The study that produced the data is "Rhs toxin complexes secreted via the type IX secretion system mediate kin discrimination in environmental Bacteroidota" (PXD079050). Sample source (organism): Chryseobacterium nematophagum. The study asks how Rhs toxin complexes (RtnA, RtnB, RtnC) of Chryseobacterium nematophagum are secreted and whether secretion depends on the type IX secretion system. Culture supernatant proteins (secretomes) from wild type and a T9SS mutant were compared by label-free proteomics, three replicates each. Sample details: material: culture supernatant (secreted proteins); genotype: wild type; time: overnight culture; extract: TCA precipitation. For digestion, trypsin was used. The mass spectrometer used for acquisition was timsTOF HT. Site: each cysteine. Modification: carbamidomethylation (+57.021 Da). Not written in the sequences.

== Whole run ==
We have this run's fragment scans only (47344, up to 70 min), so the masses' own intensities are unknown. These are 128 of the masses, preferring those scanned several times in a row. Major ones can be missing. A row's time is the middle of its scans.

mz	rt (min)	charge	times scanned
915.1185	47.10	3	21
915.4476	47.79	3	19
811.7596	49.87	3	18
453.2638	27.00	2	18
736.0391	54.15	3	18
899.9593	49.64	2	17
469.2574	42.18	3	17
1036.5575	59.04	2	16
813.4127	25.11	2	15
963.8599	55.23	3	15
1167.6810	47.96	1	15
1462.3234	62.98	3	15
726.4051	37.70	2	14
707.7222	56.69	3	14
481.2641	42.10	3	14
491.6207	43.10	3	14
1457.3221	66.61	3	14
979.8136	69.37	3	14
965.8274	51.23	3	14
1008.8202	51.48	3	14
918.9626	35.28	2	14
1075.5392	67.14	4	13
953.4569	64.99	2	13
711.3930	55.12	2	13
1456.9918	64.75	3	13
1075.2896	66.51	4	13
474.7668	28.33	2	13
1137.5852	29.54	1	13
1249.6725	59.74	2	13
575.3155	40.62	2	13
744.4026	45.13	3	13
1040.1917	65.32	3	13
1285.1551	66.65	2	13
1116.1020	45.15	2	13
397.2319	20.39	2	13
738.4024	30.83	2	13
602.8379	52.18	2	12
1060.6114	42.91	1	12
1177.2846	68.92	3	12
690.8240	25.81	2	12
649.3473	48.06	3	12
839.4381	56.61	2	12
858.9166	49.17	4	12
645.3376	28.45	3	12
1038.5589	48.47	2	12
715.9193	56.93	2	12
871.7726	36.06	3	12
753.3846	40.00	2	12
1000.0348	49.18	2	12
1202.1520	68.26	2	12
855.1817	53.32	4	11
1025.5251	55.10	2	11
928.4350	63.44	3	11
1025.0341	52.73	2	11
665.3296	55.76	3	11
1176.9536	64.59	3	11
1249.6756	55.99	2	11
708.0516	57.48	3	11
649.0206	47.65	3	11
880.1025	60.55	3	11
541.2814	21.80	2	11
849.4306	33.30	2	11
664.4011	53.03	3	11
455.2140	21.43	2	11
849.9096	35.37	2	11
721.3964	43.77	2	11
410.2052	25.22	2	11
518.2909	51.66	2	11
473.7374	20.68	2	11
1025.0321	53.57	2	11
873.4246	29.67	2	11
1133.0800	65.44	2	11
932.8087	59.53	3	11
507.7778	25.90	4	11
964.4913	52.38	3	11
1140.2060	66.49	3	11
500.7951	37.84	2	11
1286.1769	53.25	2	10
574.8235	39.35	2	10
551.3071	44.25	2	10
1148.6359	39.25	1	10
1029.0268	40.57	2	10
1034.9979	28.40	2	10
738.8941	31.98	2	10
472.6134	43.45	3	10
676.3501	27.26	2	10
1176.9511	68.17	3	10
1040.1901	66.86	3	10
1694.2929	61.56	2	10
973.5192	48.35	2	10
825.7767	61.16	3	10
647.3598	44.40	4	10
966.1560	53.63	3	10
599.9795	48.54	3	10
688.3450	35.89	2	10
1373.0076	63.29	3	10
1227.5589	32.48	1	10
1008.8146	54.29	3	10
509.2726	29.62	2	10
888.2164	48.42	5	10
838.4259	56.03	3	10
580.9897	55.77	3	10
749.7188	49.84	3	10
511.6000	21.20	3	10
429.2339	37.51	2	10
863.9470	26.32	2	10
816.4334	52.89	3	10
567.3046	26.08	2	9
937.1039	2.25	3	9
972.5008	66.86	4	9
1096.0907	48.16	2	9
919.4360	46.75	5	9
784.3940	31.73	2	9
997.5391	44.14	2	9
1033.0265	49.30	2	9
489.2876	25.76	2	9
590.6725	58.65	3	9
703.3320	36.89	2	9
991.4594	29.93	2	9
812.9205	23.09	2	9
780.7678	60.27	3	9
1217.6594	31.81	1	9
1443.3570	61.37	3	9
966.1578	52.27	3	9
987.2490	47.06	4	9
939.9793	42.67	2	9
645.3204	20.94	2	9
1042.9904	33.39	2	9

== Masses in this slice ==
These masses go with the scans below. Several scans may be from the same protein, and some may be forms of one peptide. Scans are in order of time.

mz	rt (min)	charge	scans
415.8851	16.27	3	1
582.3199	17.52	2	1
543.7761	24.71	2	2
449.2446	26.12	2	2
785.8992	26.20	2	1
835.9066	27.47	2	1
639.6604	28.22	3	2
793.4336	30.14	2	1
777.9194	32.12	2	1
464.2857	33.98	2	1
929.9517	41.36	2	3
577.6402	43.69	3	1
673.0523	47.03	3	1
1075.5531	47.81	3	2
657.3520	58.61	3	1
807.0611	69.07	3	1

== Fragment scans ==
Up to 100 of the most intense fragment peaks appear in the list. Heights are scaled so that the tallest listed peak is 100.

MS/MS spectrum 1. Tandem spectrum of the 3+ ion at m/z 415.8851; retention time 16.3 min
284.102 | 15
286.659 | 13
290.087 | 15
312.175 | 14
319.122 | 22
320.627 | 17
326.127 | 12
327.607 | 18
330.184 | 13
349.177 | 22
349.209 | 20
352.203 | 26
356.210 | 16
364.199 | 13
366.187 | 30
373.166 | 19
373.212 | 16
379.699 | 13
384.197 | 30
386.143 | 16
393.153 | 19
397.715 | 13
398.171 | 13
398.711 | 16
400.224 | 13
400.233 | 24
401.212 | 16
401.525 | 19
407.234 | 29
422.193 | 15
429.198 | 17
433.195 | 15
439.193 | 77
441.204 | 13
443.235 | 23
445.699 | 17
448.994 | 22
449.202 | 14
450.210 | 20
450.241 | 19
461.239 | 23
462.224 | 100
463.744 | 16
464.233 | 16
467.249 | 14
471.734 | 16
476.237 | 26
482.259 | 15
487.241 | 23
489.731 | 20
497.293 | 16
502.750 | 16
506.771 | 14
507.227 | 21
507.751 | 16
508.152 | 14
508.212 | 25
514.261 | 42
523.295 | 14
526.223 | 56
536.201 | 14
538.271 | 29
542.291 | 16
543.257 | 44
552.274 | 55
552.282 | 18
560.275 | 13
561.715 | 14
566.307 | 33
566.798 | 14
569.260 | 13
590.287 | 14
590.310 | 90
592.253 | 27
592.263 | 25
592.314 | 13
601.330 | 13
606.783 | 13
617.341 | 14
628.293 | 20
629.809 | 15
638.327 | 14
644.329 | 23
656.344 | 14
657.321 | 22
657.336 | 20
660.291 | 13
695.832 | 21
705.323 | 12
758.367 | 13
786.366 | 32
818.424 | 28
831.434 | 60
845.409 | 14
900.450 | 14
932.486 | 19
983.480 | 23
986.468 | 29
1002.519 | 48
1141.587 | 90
Putative peptide: none found

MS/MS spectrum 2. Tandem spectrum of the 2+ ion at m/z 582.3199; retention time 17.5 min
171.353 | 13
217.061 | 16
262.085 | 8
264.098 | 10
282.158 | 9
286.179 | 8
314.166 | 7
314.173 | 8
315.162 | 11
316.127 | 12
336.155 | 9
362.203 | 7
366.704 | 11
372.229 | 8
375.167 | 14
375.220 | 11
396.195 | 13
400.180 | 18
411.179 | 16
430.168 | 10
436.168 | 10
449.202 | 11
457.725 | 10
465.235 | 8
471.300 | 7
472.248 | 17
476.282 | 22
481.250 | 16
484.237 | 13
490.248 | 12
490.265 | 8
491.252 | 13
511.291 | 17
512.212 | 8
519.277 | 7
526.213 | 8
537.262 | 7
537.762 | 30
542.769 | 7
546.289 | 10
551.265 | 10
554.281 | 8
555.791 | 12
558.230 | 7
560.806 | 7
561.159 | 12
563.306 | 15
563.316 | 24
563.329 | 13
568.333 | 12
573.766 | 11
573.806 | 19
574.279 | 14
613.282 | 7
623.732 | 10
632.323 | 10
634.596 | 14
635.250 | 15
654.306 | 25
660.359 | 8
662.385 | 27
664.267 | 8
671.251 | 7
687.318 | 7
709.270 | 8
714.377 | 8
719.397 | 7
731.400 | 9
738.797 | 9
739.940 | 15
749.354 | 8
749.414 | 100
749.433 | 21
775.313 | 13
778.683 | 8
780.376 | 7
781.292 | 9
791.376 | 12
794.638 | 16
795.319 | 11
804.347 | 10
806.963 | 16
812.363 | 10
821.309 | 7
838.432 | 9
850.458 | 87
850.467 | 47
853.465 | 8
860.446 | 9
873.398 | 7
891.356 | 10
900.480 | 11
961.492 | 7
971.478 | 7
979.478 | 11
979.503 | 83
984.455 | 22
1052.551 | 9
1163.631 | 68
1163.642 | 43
Putative peptide: ALETSVSSNKK (99%)
Source protein: S-adenosylmethionine:tRNA ribosyltransferase-isomerase (queA, A0A3M7LDS9)
Fragment ions: 749.41 (y7); 979.50 (y9); 1163.63 (prec); 850.47 (y8); 662.39 (y6); 563.32 (y5); 476.28 (y4); 573.81 (prec-NH3++); 481.25 (y9-H2O++); 484.24 (b5-H2O); 490.25 (y9++); 366.70 (y7-NH3++); 546.29 (y5-NH3); 731.40 (y7-H2O); 282.16 (y5++); 372.23 (y3-NH3); 314.17 (b3); 286.18 (a3); 961.49 (y9-H2O)

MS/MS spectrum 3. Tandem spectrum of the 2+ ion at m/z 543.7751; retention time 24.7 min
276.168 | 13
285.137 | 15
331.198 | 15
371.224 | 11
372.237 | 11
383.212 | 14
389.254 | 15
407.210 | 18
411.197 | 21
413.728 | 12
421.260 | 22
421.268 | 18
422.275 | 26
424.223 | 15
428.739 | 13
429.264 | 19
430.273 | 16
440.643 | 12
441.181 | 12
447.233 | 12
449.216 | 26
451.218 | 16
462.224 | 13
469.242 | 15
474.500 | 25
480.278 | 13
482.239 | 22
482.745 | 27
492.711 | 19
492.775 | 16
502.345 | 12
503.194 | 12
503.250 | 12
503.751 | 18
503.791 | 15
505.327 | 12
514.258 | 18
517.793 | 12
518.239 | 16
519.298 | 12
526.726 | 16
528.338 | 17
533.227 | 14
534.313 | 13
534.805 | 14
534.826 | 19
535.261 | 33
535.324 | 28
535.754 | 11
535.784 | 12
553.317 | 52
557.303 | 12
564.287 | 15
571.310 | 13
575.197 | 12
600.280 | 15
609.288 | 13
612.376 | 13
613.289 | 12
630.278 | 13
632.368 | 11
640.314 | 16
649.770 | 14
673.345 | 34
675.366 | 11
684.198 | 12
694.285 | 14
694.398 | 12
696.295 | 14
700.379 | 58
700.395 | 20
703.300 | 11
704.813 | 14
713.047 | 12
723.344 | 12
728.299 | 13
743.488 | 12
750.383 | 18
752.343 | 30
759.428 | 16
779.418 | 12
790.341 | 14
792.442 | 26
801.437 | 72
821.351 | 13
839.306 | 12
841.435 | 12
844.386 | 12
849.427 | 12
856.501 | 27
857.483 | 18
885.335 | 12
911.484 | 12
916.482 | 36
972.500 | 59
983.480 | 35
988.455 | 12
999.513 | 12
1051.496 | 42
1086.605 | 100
Putative peptide: NGNTFMFKK (99%)
Source protein: Uncharacterized protein (D1632_14600, A0A3M7L867)
Fragment ions: 801.44 (y6); 972.50 (y8); 700.38 (y5); 553.32 (y4); 535.26 (prec-NH3++); 422.28 (y3)

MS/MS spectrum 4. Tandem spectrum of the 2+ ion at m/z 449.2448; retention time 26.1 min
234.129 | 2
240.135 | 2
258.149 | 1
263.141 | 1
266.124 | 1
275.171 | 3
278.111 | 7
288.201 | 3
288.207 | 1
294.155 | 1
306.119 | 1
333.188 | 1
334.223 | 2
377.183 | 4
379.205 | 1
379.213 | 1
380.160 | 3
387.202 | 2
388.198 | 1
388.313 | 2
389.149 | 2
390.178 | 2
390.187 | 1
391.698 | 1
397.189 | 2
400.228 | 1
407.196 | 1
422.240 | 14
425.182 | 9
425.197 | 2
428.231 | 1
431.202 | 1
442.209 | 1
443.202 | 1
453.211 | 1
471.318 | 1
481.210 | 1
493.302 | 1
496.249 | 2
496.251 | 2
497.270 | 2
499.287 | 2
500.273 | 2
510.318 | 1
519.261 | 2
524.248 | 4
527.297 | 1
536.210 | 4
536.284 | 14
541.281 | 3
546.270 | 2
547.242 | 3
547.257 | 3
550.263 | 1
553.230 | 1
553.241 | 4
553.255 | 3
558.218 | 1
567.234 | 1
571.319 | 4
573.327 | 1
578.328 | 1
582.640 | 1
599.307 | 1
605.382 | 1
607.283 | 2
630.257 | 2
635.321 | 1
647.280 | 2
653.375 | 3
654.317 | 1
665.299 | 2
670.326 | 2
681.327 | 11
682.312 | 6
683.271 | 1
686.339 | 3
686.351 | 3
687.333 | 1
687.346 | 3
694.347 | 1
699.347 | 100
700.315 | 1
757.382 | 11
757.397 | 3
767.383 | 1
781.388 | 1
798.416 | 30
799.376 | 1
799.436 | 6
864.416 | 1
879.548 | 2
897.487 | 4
Putative peptide: VVYNFQK (95%)
Source protein: Uncharacterized protein (D1632_14600, A0A3M7L867)
Fragment ions: 699.35 (y5); 798.42 (y6); 536.28 (y4); 422.24 (y3); 425.18 (int(YNF)); 524.25 (int(VYNF)); 377.18 (int(VYN)); 897.49 (prec); 553.24 (int(YNFQ)); 275.17 (y2); 519.26 (y4-NH3); 390.18 (int(NFQ)); 781.39 (y6-NH3); 263.14 (int(VY))

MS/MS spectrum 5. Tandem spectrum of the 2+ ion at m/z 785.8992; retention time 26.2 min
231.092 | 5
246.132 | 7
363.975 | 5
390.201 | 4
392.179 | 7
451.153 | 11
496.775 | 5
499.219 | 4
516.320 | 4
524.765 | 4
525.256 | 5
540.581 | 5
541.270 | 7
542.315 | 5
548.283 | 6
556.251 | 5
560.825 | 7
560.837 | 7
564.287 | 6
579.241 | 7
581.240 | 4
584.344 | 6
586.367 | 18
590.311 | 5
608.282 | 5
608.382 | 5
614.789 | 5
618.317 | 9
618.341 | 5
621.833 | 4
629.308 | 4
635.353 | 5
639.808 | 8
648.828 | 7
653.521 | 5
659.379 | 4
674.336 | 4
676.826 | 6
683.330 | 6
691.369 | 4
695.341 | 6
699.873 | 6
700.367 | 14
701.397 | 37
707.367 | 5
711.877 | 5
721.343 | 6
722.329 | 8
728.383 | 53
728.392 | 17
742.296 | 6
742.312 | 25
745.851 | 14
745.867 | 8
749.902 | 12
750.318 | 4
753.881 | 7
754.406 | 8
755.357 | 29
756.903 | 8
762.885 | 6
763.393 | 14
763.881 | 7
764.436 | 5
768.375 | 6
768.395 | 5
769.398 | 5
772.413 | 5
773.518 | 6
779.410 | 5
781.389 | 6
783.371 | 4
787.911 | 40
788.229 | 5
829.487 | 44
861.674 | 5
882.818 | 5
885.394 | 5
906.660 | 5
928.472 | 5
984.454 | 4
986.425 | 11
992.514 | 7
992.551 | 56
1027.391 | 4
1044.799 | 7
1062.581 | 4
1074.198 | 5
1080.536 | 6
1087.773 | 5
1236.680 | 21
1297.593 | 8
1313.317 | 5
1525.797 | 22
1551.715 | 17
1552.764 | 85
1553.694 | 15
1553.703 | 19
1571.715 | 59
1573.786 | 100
Putative peptide: DGYDKYKDQIVAR (99%)
Source protein: YtxH domain-containing protein (D1631_10565, A0A3M7TJH8)
Fragment ions: 992.55 (y8); 728.38 (y12++); 829.49 (y7); 701.40 (y6); 742.31 (b6); 586.37 (y5); 451.15 (b4); 579.24 (b5); 560.83 (y9++); 699.87 (y11++); 496.78 (y8++); 618.34 (y10++); 691.37 (y11-NH3++)

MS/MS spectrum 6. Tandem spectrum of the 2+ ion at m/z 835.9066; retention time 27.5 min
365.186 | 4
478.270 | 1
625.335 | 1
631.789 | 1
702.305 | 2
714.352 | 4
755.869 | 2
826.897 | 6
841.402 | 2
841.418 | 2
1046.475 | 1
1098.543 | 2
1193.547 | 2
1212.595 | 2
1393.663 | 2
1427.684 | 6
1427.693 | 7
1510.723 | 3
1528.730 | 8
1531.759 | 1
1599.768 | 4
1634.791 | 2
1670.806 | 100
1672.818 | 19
Putative peptide: AATSQNQ[Deamidated]KSEFLSMK (95%)
Source protein: Uncharacterized protein (D1632_14600, A0A3M7L867)
Fragment ions: 1670.81 (prec); 1528.73 (y13); 826.90 (prec-H2O++); 1427.68 (y12); 1599.77 (y14); 365.19 (y3); 714.35 (y12++); 1510.72 (y13-H2O); 841.42 (y7); 1393.66 (b13); 755.87 (y13-H2O++); 1212.60 (y10); 1193.55 (b11); 702.31 (b7); 1098.54 (y9); 1046.48 (b10); 478.27 (y4); 625.34 (y5)

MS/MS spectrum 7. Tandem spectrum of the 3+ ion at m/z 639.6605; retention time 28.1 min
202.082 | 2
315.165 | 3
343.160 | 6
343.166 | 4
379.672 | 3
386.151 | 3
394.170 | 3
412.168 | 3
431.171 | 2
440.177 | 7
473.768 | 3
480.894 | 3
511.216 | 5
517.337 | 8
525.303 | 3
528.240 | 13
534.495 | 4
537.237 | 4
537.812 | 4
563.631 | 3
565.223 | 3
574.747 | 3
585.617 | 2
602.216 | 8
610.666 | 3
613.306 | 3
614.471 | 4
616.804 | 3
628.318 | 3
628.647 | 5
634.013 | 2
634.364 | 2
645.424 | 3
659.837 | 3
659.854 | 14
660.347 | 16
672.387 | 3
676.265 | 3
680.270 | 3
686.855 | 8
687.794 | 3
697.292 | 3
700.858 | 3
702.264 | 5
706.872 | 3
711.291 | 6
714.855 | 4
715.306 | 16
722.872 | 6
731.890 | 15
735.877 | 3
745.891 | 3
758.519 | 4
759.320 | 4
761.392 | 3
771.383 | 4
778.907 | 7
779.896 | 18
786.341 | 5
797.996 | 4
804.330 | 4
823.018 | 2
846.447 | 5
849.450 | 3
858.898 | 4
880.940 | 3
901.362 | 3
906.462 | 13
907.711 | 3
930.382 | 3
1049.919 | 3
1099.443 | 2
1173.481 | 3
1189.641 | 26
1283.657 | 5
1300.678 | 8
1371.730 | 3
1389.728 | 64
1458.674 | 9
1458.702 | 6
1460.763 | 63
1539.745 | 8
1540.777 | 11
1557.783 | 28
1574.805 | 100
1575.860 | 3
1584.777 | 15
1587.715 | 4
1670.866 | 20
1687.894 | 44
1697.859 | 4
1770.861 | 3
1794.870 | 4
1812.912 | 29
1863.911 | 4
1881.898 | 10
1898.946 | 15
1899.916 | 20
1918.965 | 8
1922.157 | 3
Putative peptide: DNLNAAEDNSDLKKLEK (99%)
Source protein: Chromosomal replication initiator protein DnaA (dnaA, A0A3M7TFP9)
Fragment ions: 1574.81 (y14); 1389.73 (y12); 1460.76 (y13); 1687.89 (y15); 1557.78 (y14-NH3); 1189.64 (y10); 1670.87 (y15-NH3); 659.85 (y11++); 528.24 (b5); 1300.68 (y11-H2O); 517.34 (y4); 686.86 (y12-NH3++); 778.91 (y14-H2O++); 440.18 (b4-NH3); 711.29 (b7-NH3); 343.16 (b3); 511.22 (b5-NH3); 758.52 (y6); 537.81 (y9++); 315.17 (a3); 1371.73 (y12-H2O); 1770.86 (b16); 645.42 (y5); 202.08 (a2)

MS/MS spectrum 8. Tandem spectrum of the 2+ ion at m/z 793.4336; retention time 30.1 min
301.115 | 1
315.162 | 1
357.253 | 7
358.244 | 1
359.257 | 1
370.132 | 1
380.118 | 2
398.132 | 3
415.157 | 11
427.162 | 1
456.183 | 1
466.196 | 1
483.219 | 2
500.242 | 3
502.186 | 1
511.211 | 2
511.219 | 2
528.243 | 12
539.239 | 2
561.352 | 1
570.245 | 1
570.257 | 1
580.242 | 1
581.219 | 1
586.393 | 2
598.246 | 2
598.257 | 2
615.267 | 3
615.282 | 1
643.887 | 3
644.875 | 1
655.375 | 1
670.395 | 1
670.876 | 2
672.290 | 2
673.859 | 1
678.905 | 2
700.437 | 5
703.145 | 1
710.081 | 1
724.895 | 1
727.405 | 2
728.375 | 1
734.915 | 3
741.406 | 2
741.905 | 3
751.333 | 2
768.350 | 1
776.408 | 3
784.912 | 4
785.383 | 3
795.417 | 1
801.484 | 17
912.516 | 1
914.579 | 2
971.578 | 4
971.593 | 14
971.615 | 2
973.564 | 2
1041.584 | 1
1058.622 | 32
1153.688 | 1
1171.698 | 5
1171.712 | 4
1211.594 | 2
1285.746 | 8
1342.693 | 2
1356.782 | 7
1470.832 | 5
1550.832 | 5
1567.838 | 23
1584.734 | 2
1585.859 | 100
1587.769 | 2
Putative peptide: no peptide assigned

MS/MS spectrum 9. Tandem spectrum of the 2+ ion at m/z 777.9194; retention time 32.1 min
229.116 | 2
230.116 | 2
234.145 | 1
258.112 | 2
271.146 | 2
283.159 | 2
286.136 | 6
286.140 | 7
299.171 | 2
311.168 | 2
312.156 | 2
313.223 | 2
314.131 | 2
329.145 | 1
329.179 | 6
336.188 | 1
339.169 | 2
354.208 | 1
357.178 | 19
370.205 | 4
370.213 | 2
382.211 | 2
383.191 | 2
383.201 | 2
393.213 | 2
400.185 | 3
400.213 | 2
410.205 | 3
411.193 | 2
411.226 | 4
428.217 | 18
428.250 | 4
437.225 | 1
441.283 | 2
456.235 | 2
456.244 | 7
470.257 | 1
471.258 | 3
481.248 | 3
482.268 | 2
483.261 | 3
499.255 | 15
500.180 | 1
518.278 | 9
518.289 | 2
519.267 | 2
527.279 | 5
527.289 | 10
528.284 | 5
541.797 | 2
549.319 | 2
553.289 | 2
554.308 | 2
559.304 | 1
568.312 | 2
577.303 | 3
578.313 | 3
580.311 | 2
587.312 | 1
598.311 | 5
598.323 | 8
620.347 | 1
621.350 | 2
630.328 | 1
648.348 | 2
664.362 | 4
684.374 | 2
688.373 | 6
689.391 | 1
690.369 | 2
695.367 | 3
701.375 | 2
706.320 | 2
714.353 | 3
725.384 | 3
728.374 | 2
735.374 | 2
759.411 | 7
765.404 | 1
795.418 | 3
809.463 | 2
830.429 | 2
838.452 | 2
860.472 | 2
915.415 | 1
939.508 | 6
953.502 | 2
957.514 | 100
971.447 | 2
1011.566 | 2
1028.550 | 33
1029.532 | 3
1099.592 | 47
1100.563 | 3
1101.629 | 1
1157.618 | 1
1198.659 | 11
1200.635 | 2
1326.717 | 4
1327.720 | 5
Putative peptide: VEGAVAAPTAGLHFSK (99%)
Source protein: S-adenosylmethionine:tRNA ribosyltransferase-isomerase (queA, A0A3M7LDS9)
Fragment ions: 957.51 (y9); 1099.59 (y11); 1028.55 (y10); 357.18 (b4); 1198.66 (y12); 518.28 (y4); 598.32 (b7); 456.24 (b5); 286.14 (b3); 759.41 (y7); 688.37 (y6); 329.18 (a4); 939.51 (y9-H2O); 527.28 (b6); 1327.72 (y14 iso1); 428.25 (a5); 1326.72 (y14); 695.37 (b8); 580.31 (b7-H2O); 339.17 (b4-H2O); 728.37 (y15++); 299.17 (int(GAVA)); 860.47 (y8); 229.12 (b2); 230.12 (int(TAG)); 234.15 (y2); 470.26 (y9-H2O++)

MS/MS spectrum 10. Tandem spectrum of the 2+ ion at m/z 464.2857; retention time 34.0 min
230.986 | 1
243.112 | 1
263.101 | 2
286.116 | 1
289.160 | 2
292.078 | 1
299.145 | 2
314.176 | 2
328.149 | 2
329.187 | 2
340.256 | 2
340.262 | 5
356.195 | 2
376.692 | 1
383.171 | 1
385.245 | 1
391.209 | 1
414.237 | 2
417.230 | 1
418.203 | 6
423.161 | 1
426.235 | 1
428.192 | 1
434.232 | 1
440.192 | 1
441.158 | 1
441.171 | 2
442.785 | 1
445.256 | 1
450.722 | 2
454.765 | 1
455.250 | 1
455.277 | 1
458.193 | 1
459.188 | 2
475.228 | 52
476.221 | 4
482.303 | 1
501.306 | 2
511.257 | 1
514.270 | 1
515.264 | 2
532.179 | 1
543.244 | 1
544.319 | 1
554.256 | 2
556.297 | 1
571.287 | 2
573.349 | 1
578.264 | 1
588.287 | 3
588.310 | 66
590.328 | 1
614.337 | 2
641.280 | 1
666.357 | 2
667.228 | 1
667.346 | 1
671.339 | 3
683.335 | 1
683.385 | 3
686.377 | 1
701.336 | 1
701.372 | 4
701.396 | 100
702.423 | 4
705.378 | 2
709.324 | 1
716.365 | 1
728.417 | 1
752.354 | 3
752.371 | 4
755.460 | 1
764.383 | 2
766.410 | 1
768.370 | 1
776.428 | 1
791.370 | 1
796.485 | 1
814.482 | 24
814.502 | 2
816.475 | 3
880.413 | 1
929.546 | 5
Putative peptide: ILIIGEGGR (99%)
Source protein: Phosphoribosylamine--glycine ligase (purD, A0A3M7LCL0)
Fragment ions: 701.40 (y7); 588.31 (y6); 475.23 (y5); 814.48 (y8); 418.20 (y4); 340.26 (b3); 683.39 (y7-H2O); 571.29 (y6-NH3); 289.16 (y3); 455.28 (prec-H2O++); 458.19 (y5-NH3)

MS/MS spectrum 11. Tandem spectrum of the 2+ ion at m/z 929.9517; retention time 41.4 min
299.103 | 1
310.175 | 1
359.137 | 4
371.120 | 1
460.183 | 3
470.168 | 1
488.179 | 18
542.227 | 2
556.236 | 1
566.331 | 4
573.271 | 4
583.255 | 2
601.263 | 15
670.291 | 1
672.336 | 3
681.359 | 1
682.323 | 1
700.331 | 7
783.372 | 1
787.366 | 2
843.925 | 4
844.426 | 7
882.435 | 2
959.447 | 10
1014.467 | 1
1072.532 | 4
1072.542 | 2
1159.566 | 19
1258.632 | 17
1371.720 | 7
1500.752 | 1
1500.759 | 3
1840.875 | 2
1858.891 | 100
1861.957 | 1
Putative peptide: GDWEIVSIDYDKQYK (99%)
Source protein: Uncharacterized protein (D1632_14600, A0A3M7L867)
Fragment ions: 1858.89 (prec); 1159.57 (y9); 488.18 (b4); 1258.63 (y10); 601.26 (b5); 959.45 (y7); 844.43 (y6); 700.33 (b6); 1371.72 (y11); 566.33 (y4); 359.14 (b3); 573.27 (a5); 1072.53 (y8); 843.93 (y13++); 1500.76 (y12); 460.18 (a4); 672.34 (a6); 882.44 (b8-H2O); 787.37 (b7); 583.26 (b5-H2O); 681.36 (y5); 470.17 (b4-H2O); 310.18 (y2); 682.32 (b6-H2O)

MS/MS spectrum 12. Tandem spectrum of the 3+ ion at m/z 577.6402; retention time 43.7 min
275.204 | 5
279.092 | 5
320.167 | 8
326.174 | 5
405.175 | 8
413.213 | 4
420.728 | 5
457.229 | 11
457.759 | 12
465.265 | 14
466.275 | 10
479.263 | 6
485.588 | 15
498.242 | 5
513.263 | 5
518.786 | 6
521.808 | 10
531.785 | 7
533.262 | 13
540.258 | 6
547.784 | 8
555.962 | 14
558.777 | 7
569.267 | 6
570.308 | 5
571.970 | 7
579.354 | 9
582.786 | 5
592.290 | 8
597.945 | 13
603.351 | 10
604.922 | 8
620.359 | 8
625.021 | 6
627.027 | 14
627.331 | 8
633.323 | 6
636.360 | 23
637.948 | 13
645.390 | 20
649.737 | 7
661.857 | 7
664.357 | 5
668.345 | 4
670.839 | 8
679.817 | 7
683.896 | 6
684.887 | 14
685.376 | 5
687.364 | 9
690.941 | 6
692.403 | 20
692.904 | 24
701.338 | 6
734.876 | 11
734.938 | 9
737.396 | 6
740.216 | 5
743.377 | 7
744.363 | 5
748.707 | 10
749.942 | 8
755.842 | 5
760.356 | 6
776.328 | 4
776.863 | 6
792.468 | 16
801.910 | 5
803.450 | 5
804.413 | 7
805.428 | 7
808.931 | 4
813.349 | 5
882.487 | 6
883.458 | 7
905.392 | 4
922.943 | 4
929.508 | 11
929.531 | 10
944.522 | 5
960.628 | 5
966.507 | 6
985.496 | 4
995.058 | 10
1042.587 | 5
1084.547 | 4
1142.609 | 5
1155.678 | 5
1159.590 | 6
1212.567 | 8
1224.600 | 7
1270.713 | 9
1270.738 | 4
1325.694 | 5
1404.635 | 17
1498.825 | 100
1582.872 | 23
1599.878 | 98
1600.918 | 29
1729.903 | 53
Putative peptide: MTDLDLLHFEQLKK (99%)
Source protein: Uncharacterized protein (D1632_03790, A0A3M7LHL6)
Fragment ions: 1498.83 (y12); 1599.88 (y13); 692.90 (y11++ iso1); 1582.87 (y13-NH3); 645.39 (y5); 692.40 (y11++); 792.47 (y6); 465.27 (y7++); 457.23 (int(DLDL)); 929.53 (y7); 521.81 (y8++); 1270.71 (y10); 405.18 (int(FEQ)); 571.97 (prec-NH3+++); 683.90 (y11-NH3++); 479.26 (int(DLLH)); 1155.68 (y9); 1042.59 (y8); 275.20 (y2)

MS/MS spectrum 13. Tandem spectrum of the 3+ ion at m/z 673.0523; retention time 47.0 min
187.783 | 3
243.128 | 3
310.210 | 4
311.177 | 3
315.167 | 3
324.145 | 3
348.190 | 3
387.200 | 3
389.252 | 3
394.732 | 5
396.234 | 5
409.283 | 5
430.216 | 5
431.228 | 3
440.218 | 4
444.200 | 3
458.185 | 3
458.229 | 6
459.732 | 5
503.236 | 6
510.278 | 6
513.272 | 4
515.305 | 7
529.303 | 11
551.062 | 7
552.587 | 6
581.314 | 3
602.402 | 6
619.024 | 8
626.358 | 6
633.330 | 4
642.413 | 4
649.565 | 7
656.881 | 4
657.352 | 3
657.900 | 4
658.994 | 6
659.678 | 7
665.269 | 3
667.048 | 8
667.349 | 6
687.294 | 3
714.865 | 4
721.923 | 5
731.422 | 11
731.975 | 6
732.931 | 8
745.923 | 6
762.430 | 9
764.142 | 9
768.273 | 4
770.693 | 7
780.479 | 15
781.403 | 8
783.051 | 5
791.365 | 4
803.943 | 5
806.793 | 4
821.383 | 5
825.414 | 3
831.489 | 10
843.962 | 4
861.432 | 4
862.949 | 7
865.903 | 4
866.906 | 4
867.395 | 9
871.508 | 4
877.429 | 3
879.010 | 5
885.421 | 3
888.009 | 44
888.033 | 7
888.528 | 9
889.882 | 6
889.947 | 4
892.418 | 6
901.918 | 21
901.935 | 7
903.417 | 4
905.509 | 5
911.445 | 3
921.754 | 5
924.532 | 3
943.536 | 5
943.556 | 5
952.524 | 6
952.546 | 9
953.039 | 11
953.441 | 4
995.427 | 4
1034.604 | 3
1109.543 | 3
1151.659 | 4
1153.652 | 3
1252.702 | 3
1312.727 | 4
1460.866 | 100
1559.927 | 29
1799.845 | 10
Putative peptide: IENTVPLVVQHLQNIATK (90%)
Source protein: Uncharacterized protein (D1632_12245, A0A3M7L6N4)
Fragment ions: 1460.87 (y13); 888.01 (y16++); 1559.93 (y14); 780.48 (y14++); 529.30 (y5-NH3); 667.05 (prec-H2O+++); 458.23 (b4); 952.52 (y17++); 409.28 (int(VPLV)); 943.54 (y17-H2O++); 721.92 (y13-H2O++); 879.01 (y16-H2O++); 440.22 (b4-H2O); 1151.66 (y10); 924.53 (y8); 315.17 (int(NTV)); 657.35 (y6-NH3)

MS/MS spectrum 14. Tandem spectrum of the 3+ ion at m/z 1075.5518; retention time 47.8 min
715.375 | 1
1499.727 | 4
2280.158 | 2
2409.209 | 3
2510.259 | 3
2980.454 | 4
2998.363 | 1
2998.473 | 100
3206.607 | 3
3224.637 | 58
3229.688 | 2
Putative peptide: LIPNNYTGAYTLN[Deamidated]GGGACPSLTQPIKFEVK (40%); LIPNNYTGAYTLNGGGACPSLTQ[Deamidated]PIKFEVK (10%)
Source protein: Uncharacterized protein (D1632_14600, A0A3M7L867), if the peptide is right
Fragment ions (best match): 2998.47 (y28); 3224.64 (prec); 2980.45 (y28-H2O); 1499.73 (y28++); 2510.26 (y24); 2409.21 (y23); 715.38 (b6)

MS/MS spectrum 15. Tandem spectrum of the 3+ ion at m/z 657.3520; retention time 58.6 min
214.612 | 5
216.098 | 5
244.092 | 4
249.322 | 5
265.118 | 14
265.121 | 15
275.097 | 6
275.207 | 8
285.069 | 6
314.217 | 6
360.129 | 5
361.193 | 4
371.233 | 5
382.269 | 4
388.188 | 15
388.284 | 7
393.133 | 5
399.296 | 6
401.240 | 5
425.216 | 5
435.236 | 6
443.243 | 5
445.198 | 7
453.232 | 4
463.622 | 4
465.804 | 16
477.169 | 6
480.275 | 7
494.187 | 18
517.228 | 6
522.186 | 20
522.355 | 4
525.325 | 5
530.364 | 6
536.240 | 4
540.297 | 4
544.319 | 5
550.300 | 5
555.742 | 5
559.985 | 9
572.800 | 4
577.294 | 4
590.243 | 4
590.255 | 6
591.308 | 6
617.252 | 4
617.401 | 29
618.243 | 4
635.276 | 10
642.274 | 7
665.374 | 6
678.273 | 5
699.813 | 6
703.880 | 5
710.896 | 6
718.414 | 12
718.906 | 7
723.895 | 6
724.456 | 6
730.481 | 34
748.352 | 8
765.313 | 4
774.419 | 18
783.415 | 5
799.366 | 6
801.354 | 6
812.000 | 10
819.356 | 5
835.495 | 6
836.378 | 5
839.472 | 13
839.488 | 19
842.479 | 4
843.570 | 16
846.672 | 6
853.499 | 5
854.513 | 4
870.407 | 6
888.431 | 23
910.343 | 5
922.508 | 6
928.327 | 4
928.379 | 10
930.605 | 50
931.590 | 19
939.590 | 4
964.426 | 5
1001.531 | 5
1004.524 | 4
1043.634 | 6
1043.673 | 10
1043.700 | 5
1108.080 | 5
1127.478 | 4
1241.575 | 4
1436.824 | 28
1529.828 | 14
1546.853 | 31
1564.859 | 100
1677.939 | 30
Putative peptide: EYIEDNYLSLLSAALKK (99%)
Source protein: Chromosomal replication initiator protein DnaA (dnaA, A0A3M7TFP9)
Fragment ions: 1564.86 (y14); 930.61 (y9); 730.48 (y7); 1546.85 (y14-H2O); 1677.94 (y15); 617.40 (y6); 522.19 (int(EDNY)); 774.42 (y14-NH3++); 843.57 (y8); 465.80 (y9++); 388.19 (b3-H2O); 265.12 (a2); 839.47 (y15++); 718.41 (y13++); 1043.67 (y10); 559.99 (y15+++); 275.21 (y2); 530.36 (y5); 275.10 (b2-H2O); 517.23 (b4-H2O); 910.34 (b7-NH3); 401.24 (int(SLLS)); 1127.48 (b9); 522.36 (y10++)

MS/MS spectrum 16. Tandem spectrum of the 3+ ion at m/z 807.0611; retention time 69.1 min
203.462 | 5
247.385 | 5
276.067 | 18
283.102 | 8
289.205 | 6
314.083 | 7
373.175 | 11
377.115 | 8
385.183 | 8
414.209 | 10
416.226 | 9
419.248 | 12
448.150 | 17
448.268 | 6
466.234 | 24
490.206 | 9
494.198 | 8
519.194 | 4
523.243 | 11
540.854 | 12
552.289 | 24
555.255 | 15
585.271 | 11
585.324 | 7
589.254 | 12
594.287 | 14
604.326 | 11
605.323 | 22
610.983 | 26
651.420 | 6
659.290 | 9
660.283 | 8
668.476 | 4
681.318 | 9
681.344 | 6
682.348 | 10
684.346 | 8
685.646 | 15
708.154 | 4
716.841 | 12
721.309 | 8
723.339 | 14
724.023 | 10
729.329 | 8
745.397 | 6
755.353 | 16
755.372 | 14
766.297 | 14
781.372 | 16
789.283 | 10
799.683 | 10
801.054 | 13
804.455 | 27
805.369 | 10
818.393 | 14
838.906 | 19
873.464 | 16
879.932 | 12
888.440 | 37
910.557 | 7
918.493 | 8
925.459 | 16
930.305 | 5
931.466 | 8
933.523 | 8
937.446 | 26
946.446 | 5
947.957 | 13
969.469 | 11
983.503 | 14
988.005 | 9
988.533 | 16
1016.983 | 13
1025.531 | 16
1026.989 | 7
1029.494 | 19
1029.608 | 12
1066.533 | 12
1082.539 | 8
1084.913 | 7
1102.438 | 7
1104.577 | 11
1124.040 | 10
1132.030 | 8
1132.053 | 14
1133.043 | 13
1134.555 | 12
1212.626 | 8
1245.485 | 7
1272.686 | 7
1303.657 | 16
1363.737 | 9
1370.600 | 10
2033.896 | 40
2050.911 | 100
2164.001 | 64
Putative peptide: GVVICDTLEEAEATIHDFMIR (99%)
Source protein: Phosphoribosylamine--glycine ligase (purD, A0A3M7LCL0)
Fragment ions: 2050.91 (y17); 2164.00 (y18); 2033.90 (y17-NH3); 888.44 (y15++); 937.45 (y16-NH3++); 552.29 (y9++); 781.37 (y13++); 1303.66 (y11); 818.39 (y6); 801.05 (prec-H2O+++); 419.25 (y3); 716.84 (y12++); 879.93 (y15-NH3++); 373.18 (int(AEAT)); 969.47 (b9-H2O); 377.12 (int(CDT)); 1132.03 (y19++); 931.47 (y7); 681.34 (y5)

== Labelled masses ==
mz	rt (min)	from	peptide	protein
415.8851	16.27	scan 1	not assigned	-
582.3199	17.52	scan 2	ALETSVSSNKK	queA
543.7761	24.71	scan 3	NGNTFMFKK	Uncharacterized protein (A0A3M7L867)
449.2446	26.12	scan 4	VVYNFQK	Uncharacterized protein (A0A3M7L867)
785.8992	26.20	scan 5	DGYDKYKDQIVAR	YtxH domain-containing protein (A0A3M7TJH8)
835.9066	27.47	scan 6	AATSQNQ[Deamidated]KSEFLSMK	Uncharacterized protein (A0A3M7L867)
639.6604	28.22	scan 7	DNLNAAEDNSDLKKLEK	dnaA
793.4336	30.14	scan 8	not assigned	-
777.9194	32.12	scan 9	VEGAVAAPTAGLHFSK	queA
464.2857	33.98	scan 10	ILIIGEGGR	purD
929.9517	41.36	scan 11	GDWEIVSIDYDKQYK	Uncharacterized protein (A0A3M7L867)
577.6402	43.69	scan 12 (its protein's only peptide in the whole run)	MTDLDLLHFEQLKK	Uncharacterized protein (A0A3M7LHL6) (rests on one peptide)
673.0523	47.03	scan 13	IENTVPLVVQHLQNIATK	Uncharacterized protein (A0A3M7L6N4)
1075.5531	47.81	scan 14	LIPNNYTGAYTLN[Deamidated]GGGACPSLTQPIKFEVK (only a guess)	Uncharacterized protein (A0A3M7L867), if the peptide is right
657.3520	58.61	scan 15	EYIEDNYLSLLSAALKK	dnaA
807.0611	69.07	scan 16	GVVICDTLEEAEATIHDFMIR	purD

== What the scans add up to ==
- Scans 2 and 9: 2 peptides of S-adenosylmethionine:tRNA ribosyltransferase-isomerase (queA, A0A3M7LDS9). These scans cover residues 179-194 and 267-277 of its 349 residues.
- Scans 3, 4, 6 and 11: 4 peptides of Uncharacterized protein (D1632_14600, A0A3M7L867). These scans cover residues 25-54, 104-112 and 153-159 of its 163 residues. Scan 14 may belong here too.
- Scans 7 and 15: 2 peptides of Chromosomal replication initiator protein DnaA (dnaA, A0A3M7TFP9). These scans cover residues 18-34 and 64-80 of its 484 residues.
- Scans 10 and 16: 2 peptides of Phosphoribosylamine--glycine ligase (purD, A0A3M7LCL0). These scans cover residues 3-11 and 150-170 of its 412 residues.